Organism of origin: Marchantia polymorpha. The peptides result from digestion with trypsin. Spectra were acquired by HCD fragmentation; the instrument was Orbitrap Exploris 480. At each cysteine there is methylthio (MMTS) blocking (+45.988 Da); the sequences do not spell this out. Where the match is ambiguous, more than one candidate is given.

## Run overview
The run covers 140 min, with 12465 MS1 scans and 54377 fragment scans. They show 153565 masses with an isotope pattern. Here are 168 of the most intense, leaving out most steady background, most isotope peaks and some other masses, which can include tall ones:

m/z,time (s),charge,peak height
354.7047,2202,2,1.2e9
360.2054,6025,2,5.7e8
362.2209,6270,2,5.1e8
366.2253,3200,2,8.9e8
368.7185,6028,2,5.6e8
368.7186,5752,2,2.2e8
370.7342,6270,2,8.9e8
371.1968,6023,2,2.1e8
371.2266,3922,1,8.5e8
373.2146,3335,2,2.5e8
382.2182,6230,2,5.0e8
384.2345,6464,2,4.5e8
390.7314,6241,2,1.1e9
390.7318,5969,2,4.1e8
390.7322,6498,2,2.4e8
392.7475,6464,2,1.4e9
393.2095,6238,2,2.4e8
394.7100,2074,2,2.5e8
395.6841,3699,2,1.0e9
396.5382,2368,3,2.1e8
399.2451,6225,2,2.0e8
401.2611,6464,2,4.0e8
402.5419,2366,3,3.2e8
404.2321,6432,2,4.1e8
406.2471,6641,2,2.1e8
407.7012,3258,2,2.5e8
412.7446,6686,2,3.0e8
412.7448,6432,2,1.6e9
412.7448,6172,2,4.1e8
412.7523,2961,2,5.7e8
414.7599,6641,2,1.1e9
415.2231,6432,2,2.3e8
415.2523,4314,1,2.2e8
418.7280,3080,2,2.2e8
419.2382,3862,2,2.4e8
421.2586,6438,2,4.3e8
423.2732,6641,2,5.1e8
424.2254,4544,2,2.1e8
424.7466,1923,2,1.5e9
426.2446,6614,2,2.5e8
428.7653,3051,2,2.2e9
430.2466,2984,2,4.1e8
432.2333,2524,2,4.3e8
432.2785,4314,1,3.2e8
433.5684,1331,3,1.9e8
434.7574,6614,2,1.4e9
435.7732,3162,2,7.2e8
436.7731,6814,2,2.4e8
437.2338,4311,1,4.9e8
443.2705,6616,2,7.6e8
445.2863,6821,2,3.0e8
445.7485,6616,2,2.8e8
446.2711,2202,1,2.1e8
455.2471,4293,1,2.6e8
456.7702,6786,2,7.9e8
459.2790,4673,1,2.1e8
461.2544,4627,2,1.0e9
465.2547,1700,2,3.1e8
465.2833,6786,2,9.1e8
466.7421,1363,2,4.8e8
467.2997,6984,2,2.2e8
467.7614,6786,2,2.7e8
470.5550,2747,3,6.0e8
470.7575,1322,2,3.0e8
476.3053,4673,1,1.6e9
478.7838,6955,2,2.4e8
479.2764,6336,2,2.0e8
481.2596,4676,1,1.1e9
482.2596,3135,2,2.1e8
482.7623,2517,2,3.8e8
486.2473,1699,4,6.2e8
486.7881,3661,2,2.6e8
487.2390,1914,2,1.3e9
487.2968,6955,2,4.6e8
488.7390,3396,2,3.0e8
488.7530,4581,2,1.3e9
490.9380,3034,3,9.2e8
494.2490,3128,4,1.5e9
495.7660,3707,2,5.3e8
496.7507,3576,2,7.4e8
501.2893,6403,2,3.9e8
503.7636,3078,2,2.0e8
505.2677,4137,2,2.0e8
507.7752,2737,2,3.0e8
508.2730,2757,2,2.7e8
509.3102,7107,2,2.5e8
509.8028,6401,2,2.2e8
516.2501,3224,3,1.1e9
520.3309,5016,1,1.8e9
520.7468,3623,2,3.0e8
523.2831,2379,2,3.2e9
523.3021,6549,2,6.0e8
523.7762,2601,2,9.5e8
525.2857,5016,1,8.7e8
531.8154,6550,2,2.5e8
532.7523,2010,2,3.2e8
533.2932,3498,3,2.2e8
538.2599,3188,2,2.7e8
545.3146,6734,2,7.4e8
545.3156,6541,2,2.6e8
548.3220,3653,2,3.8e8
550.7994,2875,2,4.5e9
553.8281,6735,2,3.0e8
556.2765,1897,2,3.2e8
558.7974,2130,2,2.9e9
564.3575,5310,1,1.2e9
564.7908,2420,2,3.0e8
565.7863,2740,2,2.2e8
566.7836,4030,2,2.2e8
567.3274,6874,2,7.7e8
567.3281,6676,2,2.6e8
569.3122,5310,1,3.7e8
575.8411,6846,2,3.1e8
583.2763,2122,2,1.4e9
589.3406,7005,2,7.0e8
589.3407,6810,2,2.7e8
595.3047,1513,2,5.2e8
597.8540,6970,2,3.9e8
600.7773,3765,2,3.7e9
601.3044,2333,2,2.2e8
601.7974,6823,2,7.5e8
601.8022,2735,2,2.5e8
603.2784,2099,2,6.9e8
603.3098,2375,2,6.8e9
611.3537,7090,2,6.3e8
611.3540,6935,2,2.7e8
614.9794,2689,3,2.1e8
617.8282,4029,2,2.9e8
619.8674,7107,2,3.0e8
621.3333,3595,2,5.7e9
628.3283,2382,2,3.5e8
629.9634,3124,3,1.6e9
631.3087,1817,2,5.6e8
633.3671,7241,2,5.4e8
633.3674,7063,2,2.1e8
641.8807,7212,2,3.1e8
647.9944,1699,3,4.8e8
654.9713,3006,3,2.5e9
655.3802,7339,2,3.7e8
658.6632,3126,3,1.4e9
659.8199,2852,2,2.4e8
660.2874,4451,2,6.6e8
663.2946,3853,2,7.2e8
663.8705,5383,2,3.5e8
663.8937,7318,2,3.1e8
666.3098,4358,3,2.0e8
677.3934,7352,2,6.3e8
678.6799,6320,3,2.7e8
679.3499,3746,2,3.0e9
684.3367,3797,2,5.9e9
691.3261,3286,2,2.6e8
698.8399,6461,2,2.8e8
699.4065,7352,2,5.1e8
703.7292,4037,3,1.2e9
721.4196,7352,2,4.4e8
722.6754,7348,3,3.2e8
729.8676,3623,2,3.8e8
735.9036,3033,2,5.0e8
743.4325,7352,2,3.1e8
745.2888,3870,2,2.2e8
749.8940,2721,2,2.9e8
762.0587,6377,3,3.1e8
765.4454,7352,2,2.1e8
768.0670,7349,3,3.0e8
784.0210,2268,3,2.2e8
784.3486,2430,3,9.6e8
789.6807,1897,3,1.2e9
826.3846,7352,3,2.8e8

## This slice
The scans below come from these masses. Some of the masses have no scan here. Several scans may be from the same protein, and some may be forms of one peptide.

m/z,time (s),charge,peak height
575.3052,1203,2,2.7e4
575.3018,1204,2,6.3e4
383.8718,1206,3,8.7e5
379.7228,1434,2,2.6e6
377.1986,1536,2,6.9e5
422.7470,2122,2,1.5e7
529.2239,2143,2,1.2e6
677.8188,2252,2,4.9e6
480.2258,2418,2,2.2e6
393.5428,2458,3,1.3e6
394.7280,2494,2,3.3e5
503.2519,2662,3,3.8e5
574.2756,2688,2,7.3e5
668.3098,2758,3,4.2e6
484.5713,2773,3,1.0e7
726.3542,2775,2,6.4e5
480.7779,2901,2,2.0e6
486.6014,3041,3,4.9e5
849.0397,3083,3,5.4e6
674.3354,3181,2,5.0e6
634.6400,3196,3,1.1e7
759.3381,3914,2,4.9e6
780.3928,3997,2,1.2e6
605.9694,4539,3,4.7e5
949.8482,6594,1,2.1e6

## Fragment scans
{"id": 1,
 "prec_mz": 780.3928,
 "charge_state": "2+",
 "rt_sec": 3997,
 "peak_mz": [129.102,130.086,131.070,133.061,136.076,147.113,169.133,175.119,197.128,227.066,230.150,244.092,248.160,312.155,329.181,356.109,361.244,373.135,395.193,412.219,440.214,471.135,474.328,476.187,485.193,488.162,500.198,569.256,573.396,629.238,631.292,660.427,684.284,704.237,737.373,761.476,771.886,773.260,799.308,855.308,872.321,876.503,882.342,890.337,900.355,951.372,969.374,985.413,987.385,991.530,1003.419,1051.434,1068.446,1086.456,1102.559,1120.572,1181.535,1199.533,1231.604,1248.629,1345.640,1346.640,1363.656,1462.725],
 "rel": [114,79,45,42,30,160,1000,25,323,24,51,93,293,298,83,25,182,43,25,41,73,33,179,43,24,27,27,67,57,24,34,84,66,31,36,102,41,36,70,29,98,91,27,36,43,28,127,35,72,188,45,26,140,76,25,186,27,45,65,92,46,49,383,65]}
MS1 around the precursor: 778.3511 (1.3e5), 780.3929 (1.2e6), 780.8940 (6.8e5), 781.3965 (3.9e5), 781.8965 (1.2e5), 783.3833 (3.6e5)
Match: PVDQEDDTSVLLTK
Est. probability: 99%
Not ruled out: -
Source protein: C2H2-type domain-containing protein (AXG93_2294s1380, A0A176WEI8)
Assigned peaks:
147.113 y(1)
248.160 y(2)
361.244 y(3)
474.328 y(4)
573.396 y(5)
660.427 y(6)
761.476 y(7)
876.503 y(8)
991.530 y(9)
1120.572 y(10)
1248.629 y(11)
1363.656 y(12)
1462.725 y(13)
197.128 b(2)
312.155 b(3)
440.214 b(4)
569.256 b(5)
684.284 b(6)
799.308 b(7)
900.355 b(8)
987.385 b(9)
1086.456 b(10)
1199.533 b(11)
129.102 y(1)-H2O
130.086 y(1)-NH3
230.150 y(2)-H2O
1102.559 y(10)-H2O
1231.604 y(11)-NH3
1345.640 y(12)-H2O
1346.640 y(12)-NH3
882.342 b(8)-H2O
969.374 b(9)-H2O
1068.446 b(10)-H2O
1181.535 b(11)-H2O
169.133 a(2)
412.219 a(4)
771.886 parent-NH3(2+)
244.092 DQ internal
373.135 DQE internal
488.162 DQED internal

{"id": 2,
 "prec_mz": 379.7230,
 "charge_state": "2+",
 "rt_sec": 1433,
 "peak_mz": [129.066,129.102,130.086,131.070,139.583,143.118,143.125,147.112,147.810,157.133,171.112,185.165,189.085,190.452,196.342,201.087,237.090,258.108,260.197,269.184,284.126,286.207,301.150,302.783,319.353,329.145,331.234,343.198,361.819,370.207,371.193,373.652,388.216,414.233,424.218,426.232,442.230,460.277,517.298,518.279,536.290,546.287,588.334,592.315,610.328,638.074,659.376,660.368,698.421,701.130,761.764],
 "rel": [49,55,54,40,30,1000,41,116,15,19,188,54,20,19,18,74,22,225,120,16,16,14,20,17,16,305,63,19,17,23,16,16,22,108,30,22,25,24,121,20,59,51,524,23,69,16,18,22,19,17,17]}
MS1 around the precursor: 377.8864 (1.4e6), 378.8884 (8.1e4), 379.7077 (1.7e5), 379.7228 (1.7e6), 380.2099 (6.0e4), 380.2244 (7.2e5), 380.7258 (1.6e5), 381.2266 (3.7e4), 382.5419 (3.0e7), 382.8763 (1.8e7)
Match: VAQEALK
Est. probability: 65%
Not ruled out: GLQEAIK [25%]
Source protein: MSP domain-containing protein (Mp_3g18900, A0AAF6B2C6), if the peptide is right
Assigned peaks (top candidate):
147.112 y(1)
260.197 y(2)
331.234 y(3)
460.277 y(4)
588.334 y(5)
659.376 y(6)
171.112 b(2)
129.102 y(1)-H2O
130.086 y(1)-NH3
143.118 a(2)
201.087 EA internal
258.108 QE internal
329.145 AQE internal
442.230 QEAL internal

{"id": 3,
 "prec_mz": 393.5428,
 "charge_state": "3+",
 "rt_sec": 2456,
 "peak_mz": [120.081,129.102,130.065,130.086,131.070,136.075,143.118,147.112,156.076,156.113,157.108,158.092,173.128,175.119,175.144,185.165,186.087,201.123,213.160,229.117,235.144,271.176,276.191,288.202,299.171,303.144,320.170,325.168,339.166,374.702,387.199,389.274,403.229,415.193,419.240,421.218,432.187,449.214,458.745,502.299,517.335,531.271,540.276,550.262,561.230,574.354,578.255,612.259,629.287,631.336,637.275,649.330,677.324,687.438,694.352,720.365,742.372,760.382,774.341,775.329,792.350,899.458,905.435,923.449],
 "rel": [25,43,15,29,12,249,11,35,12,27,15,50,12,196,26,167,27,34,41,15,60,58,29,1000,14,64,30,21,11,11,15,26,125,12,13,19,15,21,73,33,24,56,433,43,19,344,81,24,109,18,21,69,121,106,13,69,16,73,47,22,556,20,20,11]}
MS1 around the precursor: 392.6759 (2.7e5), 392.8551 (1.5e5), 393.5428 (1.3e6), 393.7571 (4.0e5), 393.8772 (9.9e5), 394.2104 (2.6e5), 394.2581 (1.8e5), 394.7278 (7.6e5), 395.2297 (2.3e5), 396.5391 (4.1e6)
Match: VYREEVDLR
Est. probability: 99%
Not ruled out: -
Source protein: ABC transporter domain-containing protein (AXG93_1200s1780, A0A176WM44)
Assigned peaks:
175.119 y(1)
288.202 y(2)
403.229 y(3)
502.299 y(4)
631.336 y(5)
760.382 y(6)
458.745 y(7)(2+)
540.276 y(8)(2+)
419.240 b(3)
677.324 b(5)
339.166 b(5)(2+)
157.108 y(1)-H2O
158.092 y(1)-NH3
271.176 y(2)-NH3
742.372 y(6)-H2O
899.458 y(7)-NH3
531.271 y(8)-H2O(2+)
235.144 a(2)
649.330 a(5)
201.123 EV-CO internal
229.117 EV internal
320.170 YR internal
415.193 REE internal
449.214 YRE internal
578.255 YREE internal
136.075 immonium Y

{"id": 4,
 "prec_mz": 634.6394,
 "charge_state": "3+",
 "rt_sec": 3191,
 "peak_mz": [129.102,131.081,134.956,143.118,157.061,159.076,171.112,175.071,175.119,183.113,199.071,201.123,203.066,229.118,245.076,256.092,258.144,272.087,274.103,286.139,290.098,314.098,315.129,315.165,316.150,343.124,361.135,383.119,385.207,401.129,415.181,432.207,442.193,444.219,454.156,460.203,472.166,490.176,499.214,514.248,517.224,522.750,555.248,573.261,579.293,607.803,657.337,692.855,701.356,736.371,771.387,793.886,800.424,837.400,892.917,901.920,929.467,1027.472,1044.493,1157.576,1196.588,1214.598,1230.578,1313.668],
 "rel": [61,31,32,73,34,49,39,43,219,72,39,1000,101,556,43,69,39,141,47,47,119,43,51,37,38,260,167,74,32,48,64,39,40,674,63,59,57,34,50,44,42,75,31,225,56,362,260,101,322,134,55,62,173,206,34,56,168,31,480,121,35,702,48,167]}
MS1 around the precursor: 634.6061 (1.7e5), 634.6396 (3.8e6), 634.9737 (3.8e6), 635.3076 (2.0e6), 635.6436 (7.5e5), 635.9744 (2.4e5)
Match: VESDSAVGIDEVKEPGDR
Est. probability: 99%
Not ruled out: -
Source protein: PWI domain-containing protein (AXG93_4776s1050, A0A176VTI4)
Assigned peaks:
175.119 y(1)
444.219 y(4)
573.261 y(5)
701.356 y(6)
800.424 y(7)
929.467 y(8)
1044.493 y(9)
522.750 y(9)(2+)
1157.576 y(10)
579.293 y(10)(2+)
1214.598 y(11)
607.803 y(11)(2+)
1313.668 y(12)
657.337 y(12)(2+)
692.855 y(13)(2+)
736.371 y(14)(2+)
793.886 y(15)(2+)
837.400 y(16)(2+)
901.920 y(17)(2+)
229.118 b(2)
316.150 b(3)
555.248 y(5)-H2O
1027.472 y(9)-NH3
1196.588 y(11)-H2O
892.917 y(17)-H2O(2+)
201.123 a(2)
131.081 SA-CO internal
143.118 AV-CO internal
159.076 SA internal
171.112 AV internal
175.071 SD-CO internal
203.066 SD internal
245.076 DE internal
256.092 DSA-H2O internal
258.144 KE internal
272.087 SDS-H2O internal
274.103 DSA internal
286.139 GID internal
290.098 SDS internal
315.165 SAVG internal
361.135 SDSA internal
385.207 VGID internal
415.181 GIDE internal

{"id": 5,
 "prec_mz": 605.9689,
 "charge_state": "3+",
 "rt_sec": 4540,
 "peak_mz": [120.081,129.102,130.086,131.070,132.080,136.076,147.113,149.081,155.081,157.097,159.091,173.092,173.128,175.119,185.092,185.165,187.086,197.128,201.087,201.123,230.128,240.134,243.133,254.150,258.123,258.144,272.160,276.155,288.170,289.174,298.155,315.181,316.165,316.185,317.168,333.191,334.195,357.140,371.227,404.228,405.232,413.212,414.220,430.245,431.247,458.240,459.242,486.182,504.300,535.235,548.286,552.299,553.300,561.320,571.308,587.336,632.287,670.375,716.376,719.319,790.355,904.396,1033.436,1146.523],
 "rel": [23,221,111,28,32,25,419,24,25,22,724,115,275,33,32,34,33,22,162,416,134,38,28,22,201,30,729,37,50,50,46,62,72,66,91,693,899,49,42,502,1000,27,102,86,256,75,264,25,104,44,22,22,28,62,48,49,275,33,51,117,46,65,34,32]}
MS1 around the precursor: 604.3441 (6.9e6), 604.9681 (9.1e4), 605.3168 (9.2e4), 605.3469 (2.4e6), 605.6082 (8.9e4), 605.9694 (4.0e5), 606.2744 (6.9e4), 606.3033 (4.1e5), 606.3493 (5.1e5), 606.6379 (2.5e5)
Match: AEVSALVLENASPSGDEK
Est. probability: 99%
Not ruled out: -
Source protein: C2H2-type domain-containing protein (AXG93_2294s1380, A0A176WEI8)
Assigned peaks:
147.113 y(1)
276.155 y(2)
535.235 y(5)
632.287 y(6)
719.319 y(7)
790.355 y(8)
904.396 y(9)
1033.436 y(10)
1146.523 y(11)
201.087 b(2)
571.308 b(6)
670.375 b(7)
129.102 y(1)-H2O
130.086 y(1)-NH3
258.144 y(2)-H2O
187.086 y(3)-H2O(2+)
553.300 b(6)-H2O
173.092 a(2)
272.160 a(3)
357.140 PSGD internal
371.227 VSAL internal
486.182 PSGDE internal

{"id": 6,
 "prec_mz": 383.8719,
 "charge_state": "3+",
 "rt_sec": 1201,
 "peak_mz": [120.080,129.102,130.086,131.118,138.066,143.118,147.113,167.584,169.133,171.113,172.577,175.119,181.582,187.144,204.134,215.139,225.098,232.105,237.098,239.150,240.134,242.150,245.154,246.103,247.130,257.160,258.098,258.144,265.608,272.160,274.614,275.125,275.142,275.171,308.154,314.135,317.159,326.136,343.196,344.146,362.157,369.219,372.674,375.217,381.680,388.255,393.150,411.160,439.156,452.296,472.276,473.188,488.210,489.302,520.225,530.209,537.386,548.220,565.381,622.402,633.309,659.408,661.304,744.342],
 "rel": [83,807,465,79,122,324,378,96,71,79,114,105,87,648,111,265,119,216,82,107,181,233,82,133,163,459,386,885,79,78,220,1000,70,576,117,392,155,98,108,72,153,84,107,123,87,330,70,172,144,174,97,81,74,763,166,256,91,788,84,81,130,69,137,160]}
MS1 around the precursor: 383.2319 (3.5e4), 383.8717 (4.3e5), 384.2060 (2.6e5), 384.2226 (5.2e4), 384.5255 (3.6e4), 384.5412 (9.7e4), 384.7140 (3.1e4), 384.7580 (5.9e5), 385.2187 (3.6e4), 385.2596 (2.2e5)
Match: HHSEGITLQK
Est. probability: 99%
Not ruled out: -
Source protein: ABC transporter domain-containing protein (AXG93_1200s1780, A0A176WM44)
Assigned peaks:
147.113 y(1)
275.171 y(2)
388.255 y(3)
489.302 y(4)
245.154 y(4)(2+)
659.408 y(6)
275.125 b(2)
138.066 b(2)(2+)
362.157 b(3)
181.582 b(3)(2+)
246.103 b(4)(2+)
548.220 b(5)
274.614 b(5)(2+)
661.304 b(6)
381.680 b(7)(2+)
129.102 y(1)-H2O
130.086 y(1)-NH3
257.160 y(2)-H2O
258.144 y(2)-NH3
472.276 y(4)-NH3
344.146 b(3)-H2O
172.577 b(3)-H2O(2+)
473.188 b(4)-H2O
237.098 b(4)-H2O(2+)
530.209 b(5)-H2O
265.608 b(5)-H2O(2+)
744.342 b(7)-H2O
372.674 b(7)-H2O(2+)
247.130 a(2)
520.225 a(5)
633.309 a(6)
143.118 GI-CO internal
171.113 GI internal
187.144 IT-CO internal
215.139 IT internal
225.098 HS internal
242.150 LQ internal
272.160 GIT internal
343.196 TLQ internal
411.160 HSEG internal

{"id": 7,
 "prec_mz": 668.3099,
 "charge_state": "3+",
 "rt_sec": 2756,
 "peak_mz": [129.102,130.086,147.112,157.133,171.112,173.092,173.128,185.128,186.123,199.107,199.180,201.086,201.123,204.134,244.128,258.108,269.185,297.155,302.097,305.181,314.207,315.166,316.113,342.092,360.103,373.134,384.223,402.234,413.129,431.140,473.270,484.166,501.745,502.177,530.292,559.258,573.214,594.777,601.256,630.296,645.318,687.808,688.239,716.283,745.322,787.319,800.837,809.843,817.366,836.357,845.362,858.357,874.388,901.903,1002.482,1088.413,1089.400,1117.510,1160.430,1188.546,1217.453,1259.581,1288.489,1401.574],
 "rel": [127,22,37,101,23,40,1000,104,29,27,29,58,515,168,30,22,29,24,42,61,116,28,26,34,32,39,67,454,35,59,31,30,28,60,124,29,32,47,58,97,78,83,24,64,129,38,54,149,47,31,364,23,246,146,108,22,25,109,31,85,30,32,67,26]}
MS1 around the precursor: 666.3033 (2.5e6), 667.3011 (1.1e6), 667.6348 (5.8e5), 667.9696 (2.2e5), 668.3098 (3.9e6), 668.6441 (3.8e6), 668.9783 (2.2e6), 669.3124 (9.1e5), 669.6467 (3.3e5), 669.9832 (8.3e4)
Match: SLIAEDDAADKGGDDGAPTGK
Est. probability: 99%
Not ruled out: -
Source protein: C2H2-type domain-containing protein (AXG93_2294s1380, A0A176WEI8)
Assigned peaks:
147.112 y(1)
204.134 y(2)
305.181 y(3)
402.234 y(4)
473.270 y(5)
530.292 y(6)
645.318 y(7)
817.366 y(9)
874.388 y(10)
1002.482 y(11)
501.745 y(11)(2+)
1117.510 y(12)
559.258 y(12)(2+)
1188.546 y(13)
594.777 y(13)(2+)
1259.581 y(14)
630.296 y(14)(2+)
687.808 y(15)(2+)
745.322 y(16)(2+)
809.843 y(17)(2+)
845.362 y(18)(2+)
901.903 y(19)(2+)
201.123 b(2)
314.207 b(3)
129.102 y(1)-H2O
130.086 y(1)-NH3
186.123 y(2)-H2O
384.223 y(4)-H2O
800.837 y(17)-H2O(2+)
836.357 y(18)-H2O(2+)
173.128 a(2)
157.133 IA-CO internal
171.112 PT-CO internal
173.092 AE-CO internal
185.128 IA internal
199.107 PT internal
201.086 AE internal
244.128 DK internal
258.108 DAA internal
302.097 DDA internal
315.166 ADK internal
316.113 AED internal
342.092 EDD-H2O internal
360.103 EDD internal
373.134 DDAA internal
431.140 AEDD internal

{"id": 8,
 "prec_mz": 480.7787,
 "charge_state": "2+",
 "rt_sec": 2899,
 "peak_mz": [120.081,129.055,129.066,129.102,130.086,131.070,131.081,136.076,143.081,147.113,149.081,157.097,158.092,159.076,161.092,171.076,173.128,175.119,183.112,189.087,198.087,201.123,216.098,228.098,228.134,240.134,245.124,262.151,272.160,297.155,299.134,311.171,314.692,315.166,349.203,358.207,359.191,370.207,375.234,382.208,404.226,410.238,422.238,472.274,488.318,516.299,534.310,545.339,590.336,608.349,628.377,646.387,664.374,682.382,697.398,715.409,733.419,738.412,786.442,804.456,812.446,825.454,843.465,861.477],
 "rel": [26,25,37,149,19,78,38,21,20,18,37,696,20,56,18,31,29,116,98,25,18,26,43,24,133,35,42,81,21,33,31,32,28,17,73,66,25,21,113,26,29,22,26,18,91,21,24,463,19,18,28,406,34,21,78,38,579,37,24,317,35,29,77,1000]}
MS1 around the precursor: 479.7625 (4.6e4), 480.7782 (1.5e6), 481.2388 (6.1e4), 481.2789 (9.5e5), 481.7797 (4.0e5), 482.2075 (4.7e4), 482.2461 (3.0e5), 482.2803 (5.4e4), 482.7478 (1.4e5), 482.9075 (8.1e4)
Match: VGASTGLLSR
Est. probability: 90%
Not ruled out: -
Source protein: ABC transporter domain-containing protein (AXG93_1200s1780, A0A176WM44)
Assigned peaks:
175.119 y(1)
262.151 y(2)
375.234 y(3)
488.318 y(4)
545.339 y(5)
646.387 y(6)
733.419 y(7)
804.456 y(8)
861.477 y(9)
157.097 b(2)
228.134 b(3)
315.166 b(4)
158.092 y(1)-NH3
245.124 y(2)-NH3
358.207 y(3)-NH3
628.377 y(6)-H2O
314.692 y(6)-H2O(2+)
715.409 y(7)-H2O
843.465 y(9)-H2O
422.238 y(9)-H2O(2+)
297.155 b(4)-H2O
129.102 a(2)
129.066 GA internal
131.081 AS-CO internal
159.076 AS internal
161.092 ST-CO internal
171.076 ST-H2O internal
173.128 LS-CO internal
183.112 LS-H2O internal
189.087 ST internal
198.087 GAS-H2O internal
201.123 LS internal
216.098 GAS internal
272.160 TGL internal
359.191 STGL internal

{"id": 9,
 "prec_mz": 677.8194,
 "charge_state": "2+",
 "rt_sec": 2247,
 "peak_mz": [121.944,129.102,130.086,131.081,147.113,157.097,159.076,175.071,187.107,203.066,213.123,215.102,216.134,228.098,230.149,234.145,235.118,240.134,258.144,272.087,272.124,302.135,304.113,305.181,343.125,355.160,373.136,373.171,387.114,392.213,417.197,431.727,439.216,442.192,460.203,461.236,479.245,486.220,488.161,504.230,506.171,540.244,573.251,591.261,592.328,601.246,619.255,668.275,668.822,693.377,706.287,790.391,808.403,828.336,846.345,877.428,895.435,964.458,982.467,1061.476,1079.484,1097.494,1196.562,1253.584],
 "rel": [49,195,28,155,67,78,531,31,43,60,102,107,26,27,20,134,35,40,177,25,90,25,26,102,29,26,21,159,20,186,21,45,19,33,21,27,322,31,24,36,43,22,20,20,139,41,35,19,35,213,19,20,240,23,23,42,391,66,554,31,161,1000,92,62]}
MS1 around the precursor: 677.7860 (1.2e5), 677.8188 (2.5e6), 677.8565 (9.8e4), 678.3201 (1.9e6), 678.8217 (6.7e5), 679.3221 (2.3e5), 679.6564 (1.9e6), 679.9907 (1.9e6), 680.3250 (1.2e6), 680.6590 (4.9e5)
Match: TGVDSSDTLSSASK
Est. probability: 99%
Not ruled out: -
Source protein: C2H2-type domain-containing protein (AXG93_2294s1380, A0A176WEI8)
Assigned peaks:
147.113 y(1)
234.145 y(2)
305.181 y(3)
392.213 y(4)
479.245 y(5)
592.328 y(6)
693.377 y(7)
808.403 y(8)
895.435 y(9)
982.467 y(10)
1097.494 y(11)
1196.562 y(12)
1253.584 y(13)
159.076 b(2)
258.144 b(3)
373.171 b(4)
460.203 b(5)
129.102 y(1)-H2O
130.086 y(1)-NH3
216.134 y(2)-H2O
461.236 y(5)-H2O
790.391 y(8)-H2O
877.428 y(9)-H2O
439.216 y(9)-H2O(2+)
964.458 y(10)-H2O
1079.484 y(11)-H2O
540.244 y(11)-H2O(2+)
240.134 b(3)-H2O
355.160 b(4)-H2O
442.192 b(5)-H2O
131.081 a(2)
230.149 a(3)
157.097 GV internal
175.071 SS internal
187.107 VD-CO internal
203.066 DS internal
215.102 VD internal
272.124 GVD internal
302.135 VDS internal
304.113 SDT internal
417.197 SDTL internal

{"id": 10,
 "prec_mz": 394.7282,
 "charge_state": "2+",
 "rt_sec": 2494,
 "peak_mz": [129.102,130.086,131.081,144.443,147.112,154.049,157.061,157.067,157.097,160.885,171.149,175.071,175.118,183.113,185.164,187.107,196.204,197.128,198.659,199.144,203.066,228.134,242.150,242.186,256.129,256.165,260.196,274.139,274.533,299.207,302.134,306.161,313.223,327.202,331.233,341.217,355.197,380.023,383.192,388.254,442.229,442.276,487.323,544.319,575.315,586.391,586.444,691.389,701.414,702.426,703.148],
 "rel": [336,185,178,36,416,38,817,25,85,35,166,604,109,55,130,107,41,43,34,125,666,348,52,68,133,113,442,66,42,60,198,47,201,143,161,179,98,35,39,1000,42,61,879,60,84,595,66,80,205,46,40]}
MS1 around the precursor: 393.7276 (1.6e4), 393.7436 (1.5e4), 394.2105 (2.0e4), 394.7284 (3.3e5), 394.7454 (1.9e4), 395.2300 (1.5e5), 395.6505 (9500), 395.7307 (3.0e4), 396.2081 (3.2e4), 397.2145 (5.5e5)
Match: SDVVGALK
Est. probability: 99%
Not ruled out: -
Source protein: MHD domain-containing protein (AXG93_4368s1540, A0A176VY07)
Assigned peaks:
147.112 y(1)
260.196 y(2)
331.233 y(3)
388.254 y(4)
487.323 y(5)
586.391 y(6)
701.414 y(7)
203.066 b(2)
302.134 b(3)
129.102 y(1)-H2O
130.086 y(1)-NH3
242.186 y(2)-H2O
313.223 y(3)-H2O
383.192 b(4)-H2O
175.071 a(2)
274.139 a(3)
157.097 VG internal
171.149 VV-CO internal
199.144 VV internal
228.134 VGA internal
242.150 GAL internal
256.165 VVG internal
327.202 VVGA internal
341.217 VGAL internal

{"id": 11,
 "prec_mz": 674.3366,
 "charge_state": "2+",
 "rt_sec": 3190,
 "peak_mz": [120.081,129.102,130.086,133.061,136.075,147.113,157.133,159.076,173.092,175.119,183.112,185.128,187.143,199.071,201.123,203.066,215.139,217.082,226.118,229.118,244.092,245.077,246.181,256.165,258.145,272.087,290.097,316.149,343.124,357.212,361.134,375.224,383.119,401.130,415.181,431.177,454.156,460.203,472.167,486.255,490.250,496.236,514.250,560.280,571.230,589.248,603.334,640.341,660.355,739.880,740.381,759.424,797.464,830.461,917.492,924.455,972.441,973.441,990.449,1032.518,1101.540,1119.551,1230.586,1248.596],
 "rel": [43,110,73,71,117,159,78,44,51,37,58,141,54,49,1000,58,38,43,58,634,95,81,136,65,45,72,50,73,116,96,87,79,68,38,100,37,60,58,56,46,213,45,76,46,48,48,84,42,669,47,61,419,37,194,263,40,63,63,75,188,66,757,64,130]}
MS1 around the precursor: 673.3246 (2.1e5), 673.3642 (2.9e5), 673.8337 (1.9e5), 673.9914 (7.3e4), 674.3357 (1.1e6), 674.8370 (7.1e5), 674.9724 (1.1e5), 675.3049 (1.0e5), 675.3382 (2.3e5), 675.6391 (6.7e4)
Compared with scan 4, the neutral mass is about 554.24 Da lighter. Recurring here: scan 4's b(2) and b(3). Moved by the same mass: that scan's y(6) to 147.113 (y(1) here), y(7) to 246.181 (y(2) here), y(8) to 375.224 (y(3) here), y(9) to 490.250 (y(4) here), y(10) to 603.334 (y(5) here).
Match: VESDSAVGIDEVK
Est. probability: 99%
Not ruled out: -
Source protein: PWI domain-containing protein (AXG93_4776s1050, A0A176VTI4)
Assigned peaks:
147.113 y(1)
246.181 y(2)
375.224 y(3)
490.250 y(4)
603.334 y(5)
660.355 y(6)
759.424 y(7)
830.461 y(8)
917.492 y(9)
1032.518 y(10)
1119.551 y(11)
560.280 y(11)(2+)
1248.596 y(12)
229.118 b(2)
316.149 b(3)
431.177 b(4)
589.248 b(6)
973.441 b(10)
129.102 y(1)-H2O
130.086 y(1)-NH3
357.212 y(3)-H2O
1101.540 y(11)-H2O
1230.586 y(12)-H2O
571.230 b(6)-H2O
201.123 a(2)
159.076 SA internal
199.071 ES-H2O internal
203.066 SD internal
217.082 ES internal
245.077 DE internal
258.145 SAV internal
272.087 SDS-H2O internal
290.097 SDS internal
361.134 SDSA internal
415.181 GIDE internal

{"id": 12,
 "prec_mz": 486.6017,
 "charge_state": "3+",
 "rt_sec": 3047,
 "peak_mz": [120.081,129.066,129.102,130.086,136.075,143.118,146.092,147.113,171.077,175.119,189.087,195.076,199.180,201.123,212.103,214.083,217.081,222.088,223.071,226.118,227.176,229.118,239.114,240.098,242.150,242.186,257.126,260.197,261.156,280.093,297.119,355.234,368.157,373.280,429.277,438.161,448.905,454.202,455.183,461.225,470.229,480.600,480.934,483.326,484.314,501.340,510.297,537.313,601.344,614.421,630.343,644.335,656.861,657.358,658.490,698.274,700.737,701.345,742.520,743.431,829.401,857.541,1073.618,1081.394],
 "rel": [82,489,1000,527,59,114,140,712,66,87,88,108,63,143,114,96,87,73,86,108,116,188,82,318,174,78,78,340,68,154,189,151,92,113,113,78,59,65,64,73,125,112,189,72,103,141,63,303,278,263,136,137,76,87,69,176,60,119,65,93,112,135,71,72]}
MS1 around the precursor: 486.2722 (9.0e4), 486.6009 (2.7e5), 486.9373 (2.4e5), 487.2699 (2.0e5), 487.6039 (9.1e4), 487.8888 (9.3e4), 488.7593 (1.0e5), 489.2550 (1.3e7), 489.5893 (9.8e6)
Match: QQGASEDKLQLLK
Est. probability: 99%
Not ruled out: -
Source protein: ABC transporter domain-containing protein (AXG93_1200s1780, A0A176WM44)
Assigned peaks:
147.113 y(1)
260.197 y(2)
373.280 y(3)
501.340 y(4)
614.421 y(5)
742.520 y(6)
857.541 y(7)
429.277 y(7)(2+)
1073.618 y(9)
537.313 y(9)(2+)
601.344 y(11)(2+)
257.126 b(2)
129.102 y(1)-H2O
130.086 y(1)-NH3
242.186 y(2)-H2O
483.326 y(4)-H2O
484.314 y(4)-NH3
656.861 y(12)-NH3(2+)
239.114 b(2)-H2O
240.098 b(2)-NH3
297.119 b(3)-NH3
368.157 b(4)-NH3
454.202 b(5)-H2O
455.183 b(5)-NH3
698.274 b(7)-H2O
470.229 b(9)-H2O(2+)
480.600 parent-H2O(3+)
480.934 parent-NH3(3+)
129.066 GA internal
189.087 SE-CO internal
199.180 LL-CO internal
217.081 SE internal
227.176 LL internal
242.150 LQ internal
355.234 LQL internal
657.358 y(12)-NH3(2+)+i

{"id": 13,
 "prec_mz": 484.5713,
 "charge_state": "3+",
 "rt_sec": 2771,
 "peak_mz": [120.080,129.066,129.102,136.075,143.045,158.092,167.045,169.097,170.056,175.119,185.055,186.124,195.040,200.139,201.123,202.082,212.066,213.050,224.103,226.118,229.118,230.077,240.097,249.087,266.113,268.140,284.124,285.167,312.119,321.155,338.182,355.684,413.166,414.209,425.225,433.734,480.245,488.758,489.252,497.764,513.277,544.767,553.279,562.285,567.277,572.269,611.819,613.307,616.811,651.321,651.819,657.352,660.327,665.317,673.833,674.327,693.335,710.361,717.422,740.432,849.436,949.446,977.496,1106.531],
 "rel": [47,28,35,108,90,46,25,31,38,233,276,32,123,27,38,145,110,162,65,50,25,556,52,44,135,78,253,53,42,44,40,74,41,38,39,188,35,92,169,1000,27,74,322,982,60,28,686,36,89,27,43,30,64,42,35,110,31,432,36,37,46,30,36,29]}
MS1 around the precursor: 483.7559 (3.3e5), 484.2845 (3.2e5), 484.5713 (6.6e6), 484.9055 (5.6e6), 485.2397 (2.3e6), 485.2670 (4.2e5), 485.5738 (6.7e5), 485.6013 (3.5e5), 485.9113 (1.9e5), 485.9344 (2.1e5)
Match: DNVEQRPQFYR
Est. probability: 99%
Not ruled out: -
Source protein: PWI domain-containing protein (AXG93_4776s1050, A0A176VTI4)
Assigned peaks:
175.119 y(1)
338.182 y(2)
613.307 y(4)
710.361 y(5)
355.684 y(5)(2+)
433.734 y(6)(2+)
497.764 y(7)(2+)
562.285 y(8)(2+)
611.819 y(9)(2+)
230.077 b(2)
158.092 y(1)-NH3
321.155 y(2)-NH3
693.335 y(5)-NH3
849.436 y(6)-NH3
425.225 y(6)-NH3(2+)
977.496 y(7)-NH3
489.252 y(7)-NH3(2+)
1106.531 y(8)-NH3
553.279 y(8)-H2O(2+)
660.327 y(10)-NH3(2+)
212.066 b(2)-H2O
213.050 b(2)-NH3
312.119 b(3)-NH3
949.446 b(8)-H2O
202.082 a(2)
201.123 VE-CO internal
226.118 PQ internal
229.118 VE internal
285.167 QR internal
414.209 EQR internal
513.277 VEQR internal
120.080 immonium F
136.075 immonium Y

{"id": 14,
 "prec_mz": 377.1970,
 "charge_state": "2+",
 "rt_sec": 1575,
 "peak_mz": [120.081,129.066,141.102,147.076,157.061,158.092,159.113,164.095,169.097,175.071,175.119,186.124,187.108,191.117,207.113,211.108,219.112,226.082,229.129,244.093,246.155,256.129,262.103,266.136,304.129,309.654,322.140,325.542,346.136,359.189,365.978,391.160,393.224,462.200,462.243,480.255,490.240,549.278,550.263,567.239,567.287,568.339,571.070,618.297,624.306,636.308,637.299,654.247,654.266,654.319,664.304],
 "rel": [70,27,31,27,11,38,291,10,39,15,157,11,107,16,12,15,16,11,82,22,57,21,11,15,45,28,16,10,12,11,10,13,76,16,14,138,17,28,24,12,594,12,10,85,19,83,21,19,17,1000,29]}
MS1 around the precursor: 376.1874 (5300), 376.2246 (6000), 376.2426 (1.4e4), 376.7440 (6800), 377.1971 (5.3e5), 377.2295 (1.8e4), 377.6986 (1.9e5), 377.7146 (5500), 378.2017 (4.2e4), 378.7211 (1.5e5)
Match: VSSSFAR
Est. probability: 99%
Not ruled out: -
Source protein: ABC transporter domain-containing protein (AXG93_1200s1780, A0A176WM44)
Assigned peaks:
175.119 y(1)
246.155 y(2)
393.224 y(3)
480.255 y(4)
567.287 y(5)
654.319 y(6)
187.108 b(2)
158.092 y(1)-NH3
229.129 y(2)-NH3
462.243 y(4)-H2O
549.278 y(5)-H2O
550.263 y(5)-NH3
636.308 y(6)-H2O
637.299 y(6)-NH3
169.097 b(2)-H2O
256.129 b(3)-H2O
159.113 a(2)
147.076 SS-CO internal
157.061 SS-H2O internal
175.071 SS internal
191.117 FA-CO internal
219.112 FA internal
244.093 SSS-H2O internal
262.103 SSS internal
304.129 SSF-H2O internal
322.140 SSF internal
120.081 immonium F

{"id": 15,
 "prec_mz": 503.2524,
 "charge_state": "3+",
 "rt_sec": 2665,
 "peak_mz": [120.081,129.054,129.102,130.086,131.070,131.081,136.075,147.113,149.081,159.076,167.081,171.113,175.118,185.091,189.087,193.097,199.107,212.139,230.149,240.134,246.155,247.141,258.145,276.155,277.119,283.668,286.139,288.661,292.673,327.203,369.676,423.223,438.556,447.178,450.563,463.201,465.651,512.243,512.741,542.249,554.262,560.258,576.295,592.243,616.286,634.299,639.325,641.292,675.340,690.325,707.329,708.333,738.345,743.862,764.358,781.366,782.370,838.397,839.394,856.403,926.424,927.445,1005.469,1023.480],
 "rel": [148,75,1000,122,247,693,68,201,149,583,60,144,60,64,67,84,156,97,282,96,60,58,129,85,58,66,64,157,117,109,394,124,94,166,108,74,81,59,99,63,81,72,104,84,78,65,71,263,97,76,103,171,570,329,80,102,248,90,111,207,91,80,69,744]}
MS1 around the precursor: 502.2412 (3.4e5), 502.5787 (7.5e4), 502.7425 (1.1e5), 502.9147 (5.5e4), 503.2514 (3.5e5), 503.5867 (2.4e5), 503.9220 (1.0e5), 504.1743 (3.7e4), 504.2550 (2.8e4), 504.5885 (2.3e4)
Match: ASPTKPSTPSMFEK
Est. probability: 99%
Not ruled out: -
Source protein: C2H2-type domain-containing protein (AXG93_2294s1380, A0A176WEI8)
Assigned peaks:
147.113 y(1)
276.155 y(2)
423.223 y(3)
554.262 y(4)
641.292 y(5)
738.345 y(6)
369.676 y(6)(2+)
839.394 y(7)
926.424 y(8)
1023.480 y(9)
512.243 y(9)(2+)
576.295 y(10)(2+)
675.340 y(12)(2+)
450.563 y(12)(3+)
159.076 b(2)
129.102 y(1)-H2O
130.086 y(1)-NH3
258.145 y(2)-H2O
1005.469 y(9)-H2O
131.081 a(2)
167.081 SP-H2O internal
171.113 PT-CO internal
185.091 SP internal
189.087 ST internal
199.107 PT internal
212.139 TK-H2O internal
230.149 TK internal
277.119 FE internal
286.139 SPT internal
327.203 PTK internal
463.201 PSMF internal
592.243 PSMFE internal
120.081 immonium F

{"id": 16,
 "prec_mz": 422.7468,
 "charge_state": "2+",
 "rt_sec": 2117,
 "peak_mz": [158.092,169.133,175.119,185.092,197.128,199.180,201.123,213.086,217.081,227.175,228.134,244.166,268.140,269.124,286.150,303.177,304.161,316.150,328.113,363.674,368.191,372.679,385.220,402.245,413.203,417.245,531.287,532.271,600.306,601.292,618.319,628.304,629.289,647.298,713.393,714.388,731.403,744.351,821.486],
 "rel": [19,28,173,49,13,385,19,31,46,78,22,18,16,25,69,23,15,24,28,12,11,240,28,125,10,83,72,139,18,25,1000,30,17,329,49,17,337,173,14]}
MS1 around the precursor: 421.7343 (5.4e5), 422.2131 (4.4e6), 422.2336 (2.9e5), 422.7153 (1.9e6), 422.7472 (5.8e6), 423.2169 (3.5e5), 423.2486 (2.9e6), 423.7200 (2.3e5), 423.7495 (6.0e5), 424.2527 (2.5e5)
Match: ILSEVQR
Est. probability: 99%
Not ruled out: -
Source protein: PWI domain-containing protein (AXG93_4776s1050, A0A176VTI4)
Assigned peaks:
175.119 y(1)
303.177 y(2)
402.245 y(3)
531.287 y(4)
618.319 y(5)
731.403 y(6)
227.175 b(2)
158.092 y(1)-NH3
286.150 y(2)-NH3
385.220 y(3)-NH3
600.306 y(5)-H2O
601.292 y(5)-NH3
713.393 y(6)-H2O
199.180 a(2)
201.123 LS internal
217.081 SE internal
228.134 VQ internal
316.150 SEV internal
Probable co-eluting peptide: VPDDLER (2+), giving b(2) 197.128, y(2) 304.161, y(3) 417.245, y(4) 532.271, y(5) 647.298, y(6) 744.351

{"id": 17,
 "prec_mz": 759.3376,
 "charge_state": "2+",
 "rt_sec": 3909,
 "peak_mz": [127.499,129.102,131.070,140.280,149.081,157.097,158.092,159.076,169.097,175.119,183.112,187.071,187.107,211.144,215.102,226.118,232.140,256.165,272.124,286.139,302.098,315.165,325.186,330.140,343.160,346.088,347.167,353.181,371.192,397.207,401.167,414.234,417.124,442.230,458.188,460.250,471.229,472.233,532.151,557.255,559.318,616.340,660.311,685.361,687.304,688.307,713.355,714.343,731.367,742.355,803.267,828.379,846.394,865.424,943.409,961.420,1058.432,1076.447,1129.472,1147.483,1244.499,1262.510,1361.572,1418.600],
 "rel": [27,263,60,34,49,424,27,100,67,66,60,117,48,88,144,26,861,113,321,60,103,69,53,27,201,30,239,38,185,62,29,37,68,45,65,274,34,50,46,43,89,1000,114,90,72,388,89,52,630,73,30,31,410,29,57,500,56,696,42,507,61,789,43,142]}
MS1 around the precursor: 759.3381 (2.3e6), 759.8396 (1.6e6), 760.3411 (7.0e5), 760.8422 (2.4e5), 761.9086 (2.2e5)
Match: VGVDADDDN(+0.98)GVLDGR
Est. probability: 99%
Not ruled out: -
Source protein: PWI domain-containing protein (AXG93_4776s1050, A0A176VTI4)
Assigned peaks:
175.119 y(1)
232.140 y(2)
347.167 y(3)
460.250 y(4)
559.318 y(5)
616.340 y(6)
731.367 y(7)
846.394 y(8)
961.420 y(9)
1076.447 y(10)
1147.483 y(11)
1262.510 y(12)
1361.572 y(13)
1418.600 y(14)
157.097 b(2)
256.165 b(3)
371.192 b(4)
442.230 b(5)
557.255 b(6)
1058.432 b(11)
158.092 y(1)-NH3
330.140 y(3)-NH3
713.355 y(7)-H2O
714.343 y(7)-NH3
828.379 y(8)-H2O
943.409 y(9)-H2O
1129.472 y(11)-H2O
1244.499 y(12)-H2O
353.181 b(4)-H2O
129.102 a(2)
414.234 a(5)
159.076 DA-CO internal
187.071 DA internal
187.107 VD-CO internal
215.102 VD internal
272.124 GVD internal
286.139 VDA internal
302.098 DAD internal
343.160 GVDA internal
346.088 DDD internal
401.167 VDAD internal
417.124 DADD internal

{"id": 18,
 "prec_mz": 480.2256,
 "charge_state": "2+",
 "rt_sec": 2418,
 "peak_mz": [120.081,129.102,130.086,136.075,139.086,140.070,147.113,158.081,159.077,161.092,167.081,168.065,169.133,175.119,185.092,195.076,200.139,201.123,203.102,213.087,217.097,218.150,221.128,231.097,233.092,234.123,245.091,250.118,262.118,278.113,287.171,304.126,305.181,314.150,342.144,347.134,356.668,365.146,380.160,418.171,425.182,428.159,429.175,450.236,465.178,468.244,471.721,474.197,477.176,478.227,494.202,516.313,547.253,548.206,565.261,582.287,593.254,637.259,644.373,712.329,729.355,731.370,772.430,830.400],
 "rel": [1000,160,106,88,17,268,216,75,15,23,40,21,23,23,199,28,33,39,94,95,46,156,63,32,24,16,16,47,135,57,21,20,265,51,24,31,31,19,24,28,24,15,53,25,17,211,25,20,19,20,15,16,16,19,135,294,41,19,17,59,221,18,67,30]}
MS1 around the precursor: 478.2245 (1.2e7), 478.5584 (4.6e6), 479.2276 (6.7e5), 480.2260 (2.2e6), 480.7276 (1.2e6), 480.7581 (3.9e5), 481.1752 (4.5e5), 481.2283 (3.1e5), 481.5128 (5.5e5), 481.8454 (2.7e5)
Match: ETFNYSAK
Est. probability: 99%
Not ruled out: -
Source protein: ABC transporter domain-containing protein (AXG93_1200s1780, A0A176WM44)
Assigned peaks:
147.113 y(1)
218.150 y(2)
305.181 y(3)
468.244 y(4)
582.287 y(5)
729.355 y(6)
830.400 y(7)
231.097 b(2)
129.102 y(1)-H2O
130.086 y(1)-NH3
200.139 y(2)-H2O
201.123 y(2)-NH3
287.171 y(3)-H2O
450.236 y(4)-H2O
565.261 y(5)-NH3
712.329 y(6)-NH3
356.668 y(6)-NH3(2+)
213.087 b(2)-H2O
474.197 b(4)-H2O
637.259 b(5)-H2O
203.102 a(2)
159.077 SA internal
234.123 FN-CO internal
250.118 NY-CO internal
262.118 FN internal
278.113 NY internal
347.134 NYS-H2O internal
365.146 NYS internal
425.182 FNY internal
120.081 immonium F
136.075 immonium Y

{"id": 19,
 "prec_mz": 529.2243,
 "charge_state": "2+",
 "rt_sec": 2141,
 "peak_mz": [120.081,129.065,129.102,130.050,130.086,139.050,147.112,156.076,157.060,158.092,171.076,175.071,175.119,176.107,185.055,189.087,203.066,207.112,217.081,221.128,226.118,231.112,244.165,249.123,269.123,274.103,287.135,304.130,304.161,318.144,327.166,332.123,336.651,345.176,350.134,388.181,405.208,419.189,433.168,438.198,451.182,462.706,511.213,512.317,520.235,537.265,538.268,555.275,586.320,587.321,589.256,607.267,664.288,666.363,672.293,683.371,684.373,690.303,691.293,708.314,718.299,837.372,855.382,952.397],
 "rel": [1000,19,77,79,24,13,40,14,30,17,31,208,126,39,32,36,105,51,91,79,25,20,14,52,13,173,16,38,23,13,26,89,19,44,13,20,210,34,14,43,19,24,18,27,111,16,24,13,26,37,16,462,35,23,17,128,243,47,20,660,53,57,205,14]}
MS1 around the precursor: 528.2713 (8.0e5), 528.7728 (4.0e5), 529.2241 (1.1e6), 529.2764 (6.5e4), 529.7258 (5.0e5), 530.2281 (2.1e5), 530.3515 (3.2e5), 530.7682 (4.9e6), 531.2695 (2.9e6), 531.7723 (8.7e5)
Match: DSFTSDTER
Est. probability: 99%
Not ruled out: -
Source protein: ABC transporter domain-containing protein (AXG93_1200s1780, A0A176WM44)
Assigned peaks:
175.119 y(1)
304.161 y(2)
405.208 y(3)
520.235 y(4)
607.267 y(5)
708.314 y(6)
855.382 y(7)
203.066 b(2)
350.134 b(3)
451.182 b(4)
158.092 y(1)-NH3
287.135 y(2)-NH3
388.181 y(3)-NH3
589.256 y(5)-H2O
690.303 y(6)-H2O
691.293 y(6)-NH3
837.372 y(7)-H2O
419.189 y(7)-H2O(2+)
462.706 y(8)-H2O(2+)
185.055 b(2)-H2O
332.123 b(3)-H2O
433.168 b(4)-H2O
175.071 a(2)
171.076 TS-H2O internal
189.087 TS internal
217.081 DT internal
221.128 FT-CO internal
231.112 FT-H2O internal
249.123 FT internal
120.081 immonium F

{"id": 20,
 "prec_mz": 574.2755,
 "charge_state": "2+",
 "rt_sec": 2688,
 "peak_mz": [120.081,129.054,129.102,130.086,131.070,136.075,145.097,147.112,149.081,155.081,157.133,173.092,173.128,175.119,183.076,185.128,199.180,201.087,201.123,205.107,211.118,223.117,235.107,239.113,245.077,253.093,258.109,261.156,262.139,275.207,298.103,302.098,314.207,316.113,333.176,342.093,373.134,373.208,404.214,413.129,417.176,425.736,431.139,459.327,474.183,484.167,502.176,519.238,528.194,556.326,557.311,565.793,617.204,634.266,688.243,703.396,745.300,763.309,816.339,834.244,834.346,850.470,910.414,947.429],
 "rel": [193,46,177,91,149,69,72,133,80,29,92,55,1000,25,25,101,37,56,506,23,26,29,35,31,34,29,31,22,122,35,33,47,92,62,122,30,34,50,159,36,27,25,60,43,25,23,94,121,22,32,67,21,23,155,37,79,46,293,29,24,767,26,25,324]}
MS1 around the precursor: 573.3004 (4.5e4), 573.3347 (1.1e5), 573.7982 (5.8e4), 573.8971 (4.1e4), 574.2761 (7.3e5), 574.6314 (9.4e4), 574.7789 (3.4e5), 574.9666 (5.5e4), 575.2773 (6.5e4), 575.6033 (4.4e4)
Relative to scan 7, this peptide measures about 855.37 Da lighter. Recurring here: that scan's b(2), b(3) and y(1). Shifted by that mass: that scan's y(12) to 262.139 (y(2) here), y(13) to 333.176 (y(3) here), y(14) to 404.214 (y(4) here).
Match: SLIAEDDAADK
Est. probability: 99%
Not ruled out: -
Source protein: C2H2-type domain-containing protein (AXG93_2294s1380, A0A176WEI8)
Assigned peaks:
147.112 y(1)
262.139 y(2)
333.176 y(3)
404.214 y(4)
519.238 y(5)
634.266 y(6)
763.309 y(7)
834.346 y(8)
947.429 y(9)
201.123 b(2)
314.207 b(3)
129.102 y(1)-H2O
130.086 y(1)-NH3
745.300 y(7)-H2O
816.339 y(8)-H2O
173.128 a(2)
157.133 IA-CO internal
173.092 AE-CO internal
183.076 AE-H2O internal
185.128 IA internal
201.087 AE internal
245.077 ED internal
258.109 DAA internal
298.103 AED-H2O internal
302.098 DDA internal
316.113 AED internal
373.134 DDAA internal
431.139 AEDD internal

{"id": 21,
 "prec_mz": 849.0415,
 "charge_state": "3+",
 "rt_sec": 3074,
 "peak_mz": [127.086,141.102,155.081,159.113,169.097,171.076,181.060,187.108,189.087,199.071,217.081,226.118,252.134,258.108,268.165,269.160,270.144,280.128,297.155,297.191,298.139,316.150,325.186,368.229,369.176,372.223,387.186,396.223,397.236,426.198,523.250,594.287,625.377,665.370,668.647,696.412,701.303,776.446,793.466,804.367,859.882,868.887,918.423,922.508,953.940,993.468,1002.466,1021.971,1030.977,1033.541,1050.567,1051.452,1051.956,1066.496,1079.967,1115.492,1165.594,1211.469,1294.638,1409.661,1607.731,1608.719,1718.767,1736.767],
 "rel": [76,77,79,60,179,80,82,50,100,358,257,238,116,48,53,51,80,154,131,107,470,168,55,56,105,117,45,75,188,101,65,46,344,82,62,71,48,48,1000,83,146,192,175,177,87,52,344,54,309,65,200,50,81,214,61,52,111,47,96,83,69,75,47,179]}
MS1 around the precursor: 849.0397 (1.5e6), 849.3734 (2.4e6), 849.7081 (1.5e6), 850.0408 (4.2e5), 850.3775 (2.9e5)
Match: ESVAGPAVES(+79.97)EDEDQEPAPRPQK
Est. probability: 98%
Not ruled out: -
Source protein: PWI domain-containing protein (AXG93_4776s1050, A0A176VTI4)
Assigned peaks:
372.223 y(3)
625.377 y(5)
696.412 y(6)
793.466 y(7)
397.236 y(7)(2+)
922.508 y(8)
1050.567 y(9)
1165.594 y(10)
1294.638 y(11)
1409.661 y(12)
1051.452 y(18)(2+)
1079.967 y(19)(2+)
1115.492 y(20)(2+)
217.081 b(2)
316.150 b(3)
387.186 b(4)
776.446 y(7)-NH3
1033.541 y(9)-NH3
1607.731 y(14)-H3PO4
804.367 y(14)-H3PO4(2+)
1736.767 y(15)-H3PO4
868.887 y(15)-H3PO4(2+)
918.423 y(16)-H3PO4(2+)
953.940 y(17)-H3PO4(2+)
1002.466 y(18)-H3PO4(2+)
1030.977 y(19)-H3PO4(2+)
1066.496 y(20)-H3PO4(2+)
199.071 b(2)-H2O
298.139 b(3)-H2O
369.176 b(4)-H2O
426.198 b(5)-H2O
523.250 b(6)-H2O
594.287 b(7)-H2O
189.087 a(2)
127.086 GP-CO internal
141.102 PA-CO internal
155.081 GP internal
159.113 SV-CO internal
169.097 PA internal
187.108 SV internal
226.118 PQ internal
258.108 QE internal
268.165 PAV internal
297.155 AGPA internal
325.186 VAGP internal
1051.956 y(18)(2+)+i

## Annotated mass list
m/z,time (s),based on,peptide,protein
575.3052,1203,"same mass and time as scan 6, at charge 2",HHSEGITLQK,ABC transporter domain-containing protein (A0A176WM44)
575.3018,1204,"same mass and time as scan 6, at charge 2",HHSEGITLQK,ABC transporter domain-containing protein (A0A176WM44)
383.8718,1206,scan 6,HHSEGITLQK,ABC transporter domain-containing protein (A0A176WM44)
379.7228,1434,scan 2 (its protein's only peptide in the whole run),VAQEALK (uncertain),"MSP domain-containing protein (A0AAF6B2C6), if the peptide is right (rests on one peptide)"
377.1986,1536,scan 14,VSSSFAR,ABC transporter domain-containing protein (A0A176WM44)
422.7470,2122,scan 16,ILSEVQR,PWI domain-containing protein (A0A176VTI4)
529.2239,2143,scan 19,DSFTSDTER,ABC transporter domain-containing protein (A0A176WM44)
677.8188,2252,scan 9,TGVDSSDTLSSASK,C2H2-type domain-containing protein (A0A176WEI8)
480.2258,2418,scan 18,ETFNYSAK,ABC transporter domain-containing protein (A0A176WM44)
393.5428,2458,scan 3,VYREEVDLR,ABC transporter domain-containing protein (A0A176WM44)
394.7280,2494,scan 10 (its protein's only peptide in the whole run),SDVVGALK,MHD domain-containing protein (A0A176VY07) (rests on one peptide)
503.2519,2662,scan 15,ASPTKPSTPSMFEK,C2H2-type domain-containing protein (A0A176WEI8)
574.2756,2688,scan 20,SLIAEDDAADK,C2H2-type domain-containing protein (A0A176WEI8)
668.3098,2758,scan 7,SLIAEDDAADKGGDDGAPTGK,C2H2-type domain-containing protein (A0A176WEI8)
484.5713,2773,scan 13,DNVEQRPQFYR,PWI domain-containing protein (A0A176VTI4)
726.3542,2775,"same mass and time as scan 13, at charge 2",DNVEQRPQFYR,PWI domain-containing protein (A0A176VTI4)
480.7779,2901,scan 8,VGASTGLLSR,ABC transporter domain-containing protein (A0A176WM44)
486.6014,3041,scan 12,QQGASEDKLQLLK,ABC transporter domain-containing protein (A0A176WM44)
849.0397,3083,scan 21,ESVAGPAVES(+79.97)EDEDQEPAPRPQK,PWI domain-containing protein (A0A176VTI4)
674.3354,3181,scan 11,VESDSAVGIDEVK,PWI domain-containing protein (A0A176VTI4)
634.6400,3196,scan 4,VESDSAVGIDEVKEPGDR,PWI domain-containing protein (A0A176VTI4)
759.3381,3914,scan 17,VGVDADDDN(+0.98)GVLDGR,PWI domain-containing protein (A0A176VTI4)
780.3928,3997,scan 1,PVDQEDDTSVLLTK,C2H2-type domain-containing protein (A0A176WEI8)
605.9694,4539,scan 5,AEVSALVLENASPSGDEK,C2H2-type domain-containing protein (A0A176WEI8)
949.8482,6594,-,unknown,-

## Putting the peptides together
- Scans 1, 5, 7, 9, 15 and 20: 6 peptides of C2H2-type domain-containing protein (AXG93_2294s1380, A0A176WEI8). These scans cover residues 903-916, 921-938, 981-994, 1081-1101 and 1122-1135 of its 1153 residues.
- Scans 3, 6, 8, 12, 14, 18 and 19: 7 peptides of ABC transporter domain-containing protein (AXG93_1200s1780, A0A176WM44). These scans cover residues 94-102, 278-285, 500-509, 830-839, 889-904 and 937-949 of its 1566 residues.
- Scans 4, 11, 13, 16, 17 and 21: 6 peptides of PWI domain-containing protein (AXG93_4776s1050, A0A176VTI4). These scans cover residues 140-146, 442-452, 512-529, 531-553 and 619-633 of its 688 residues.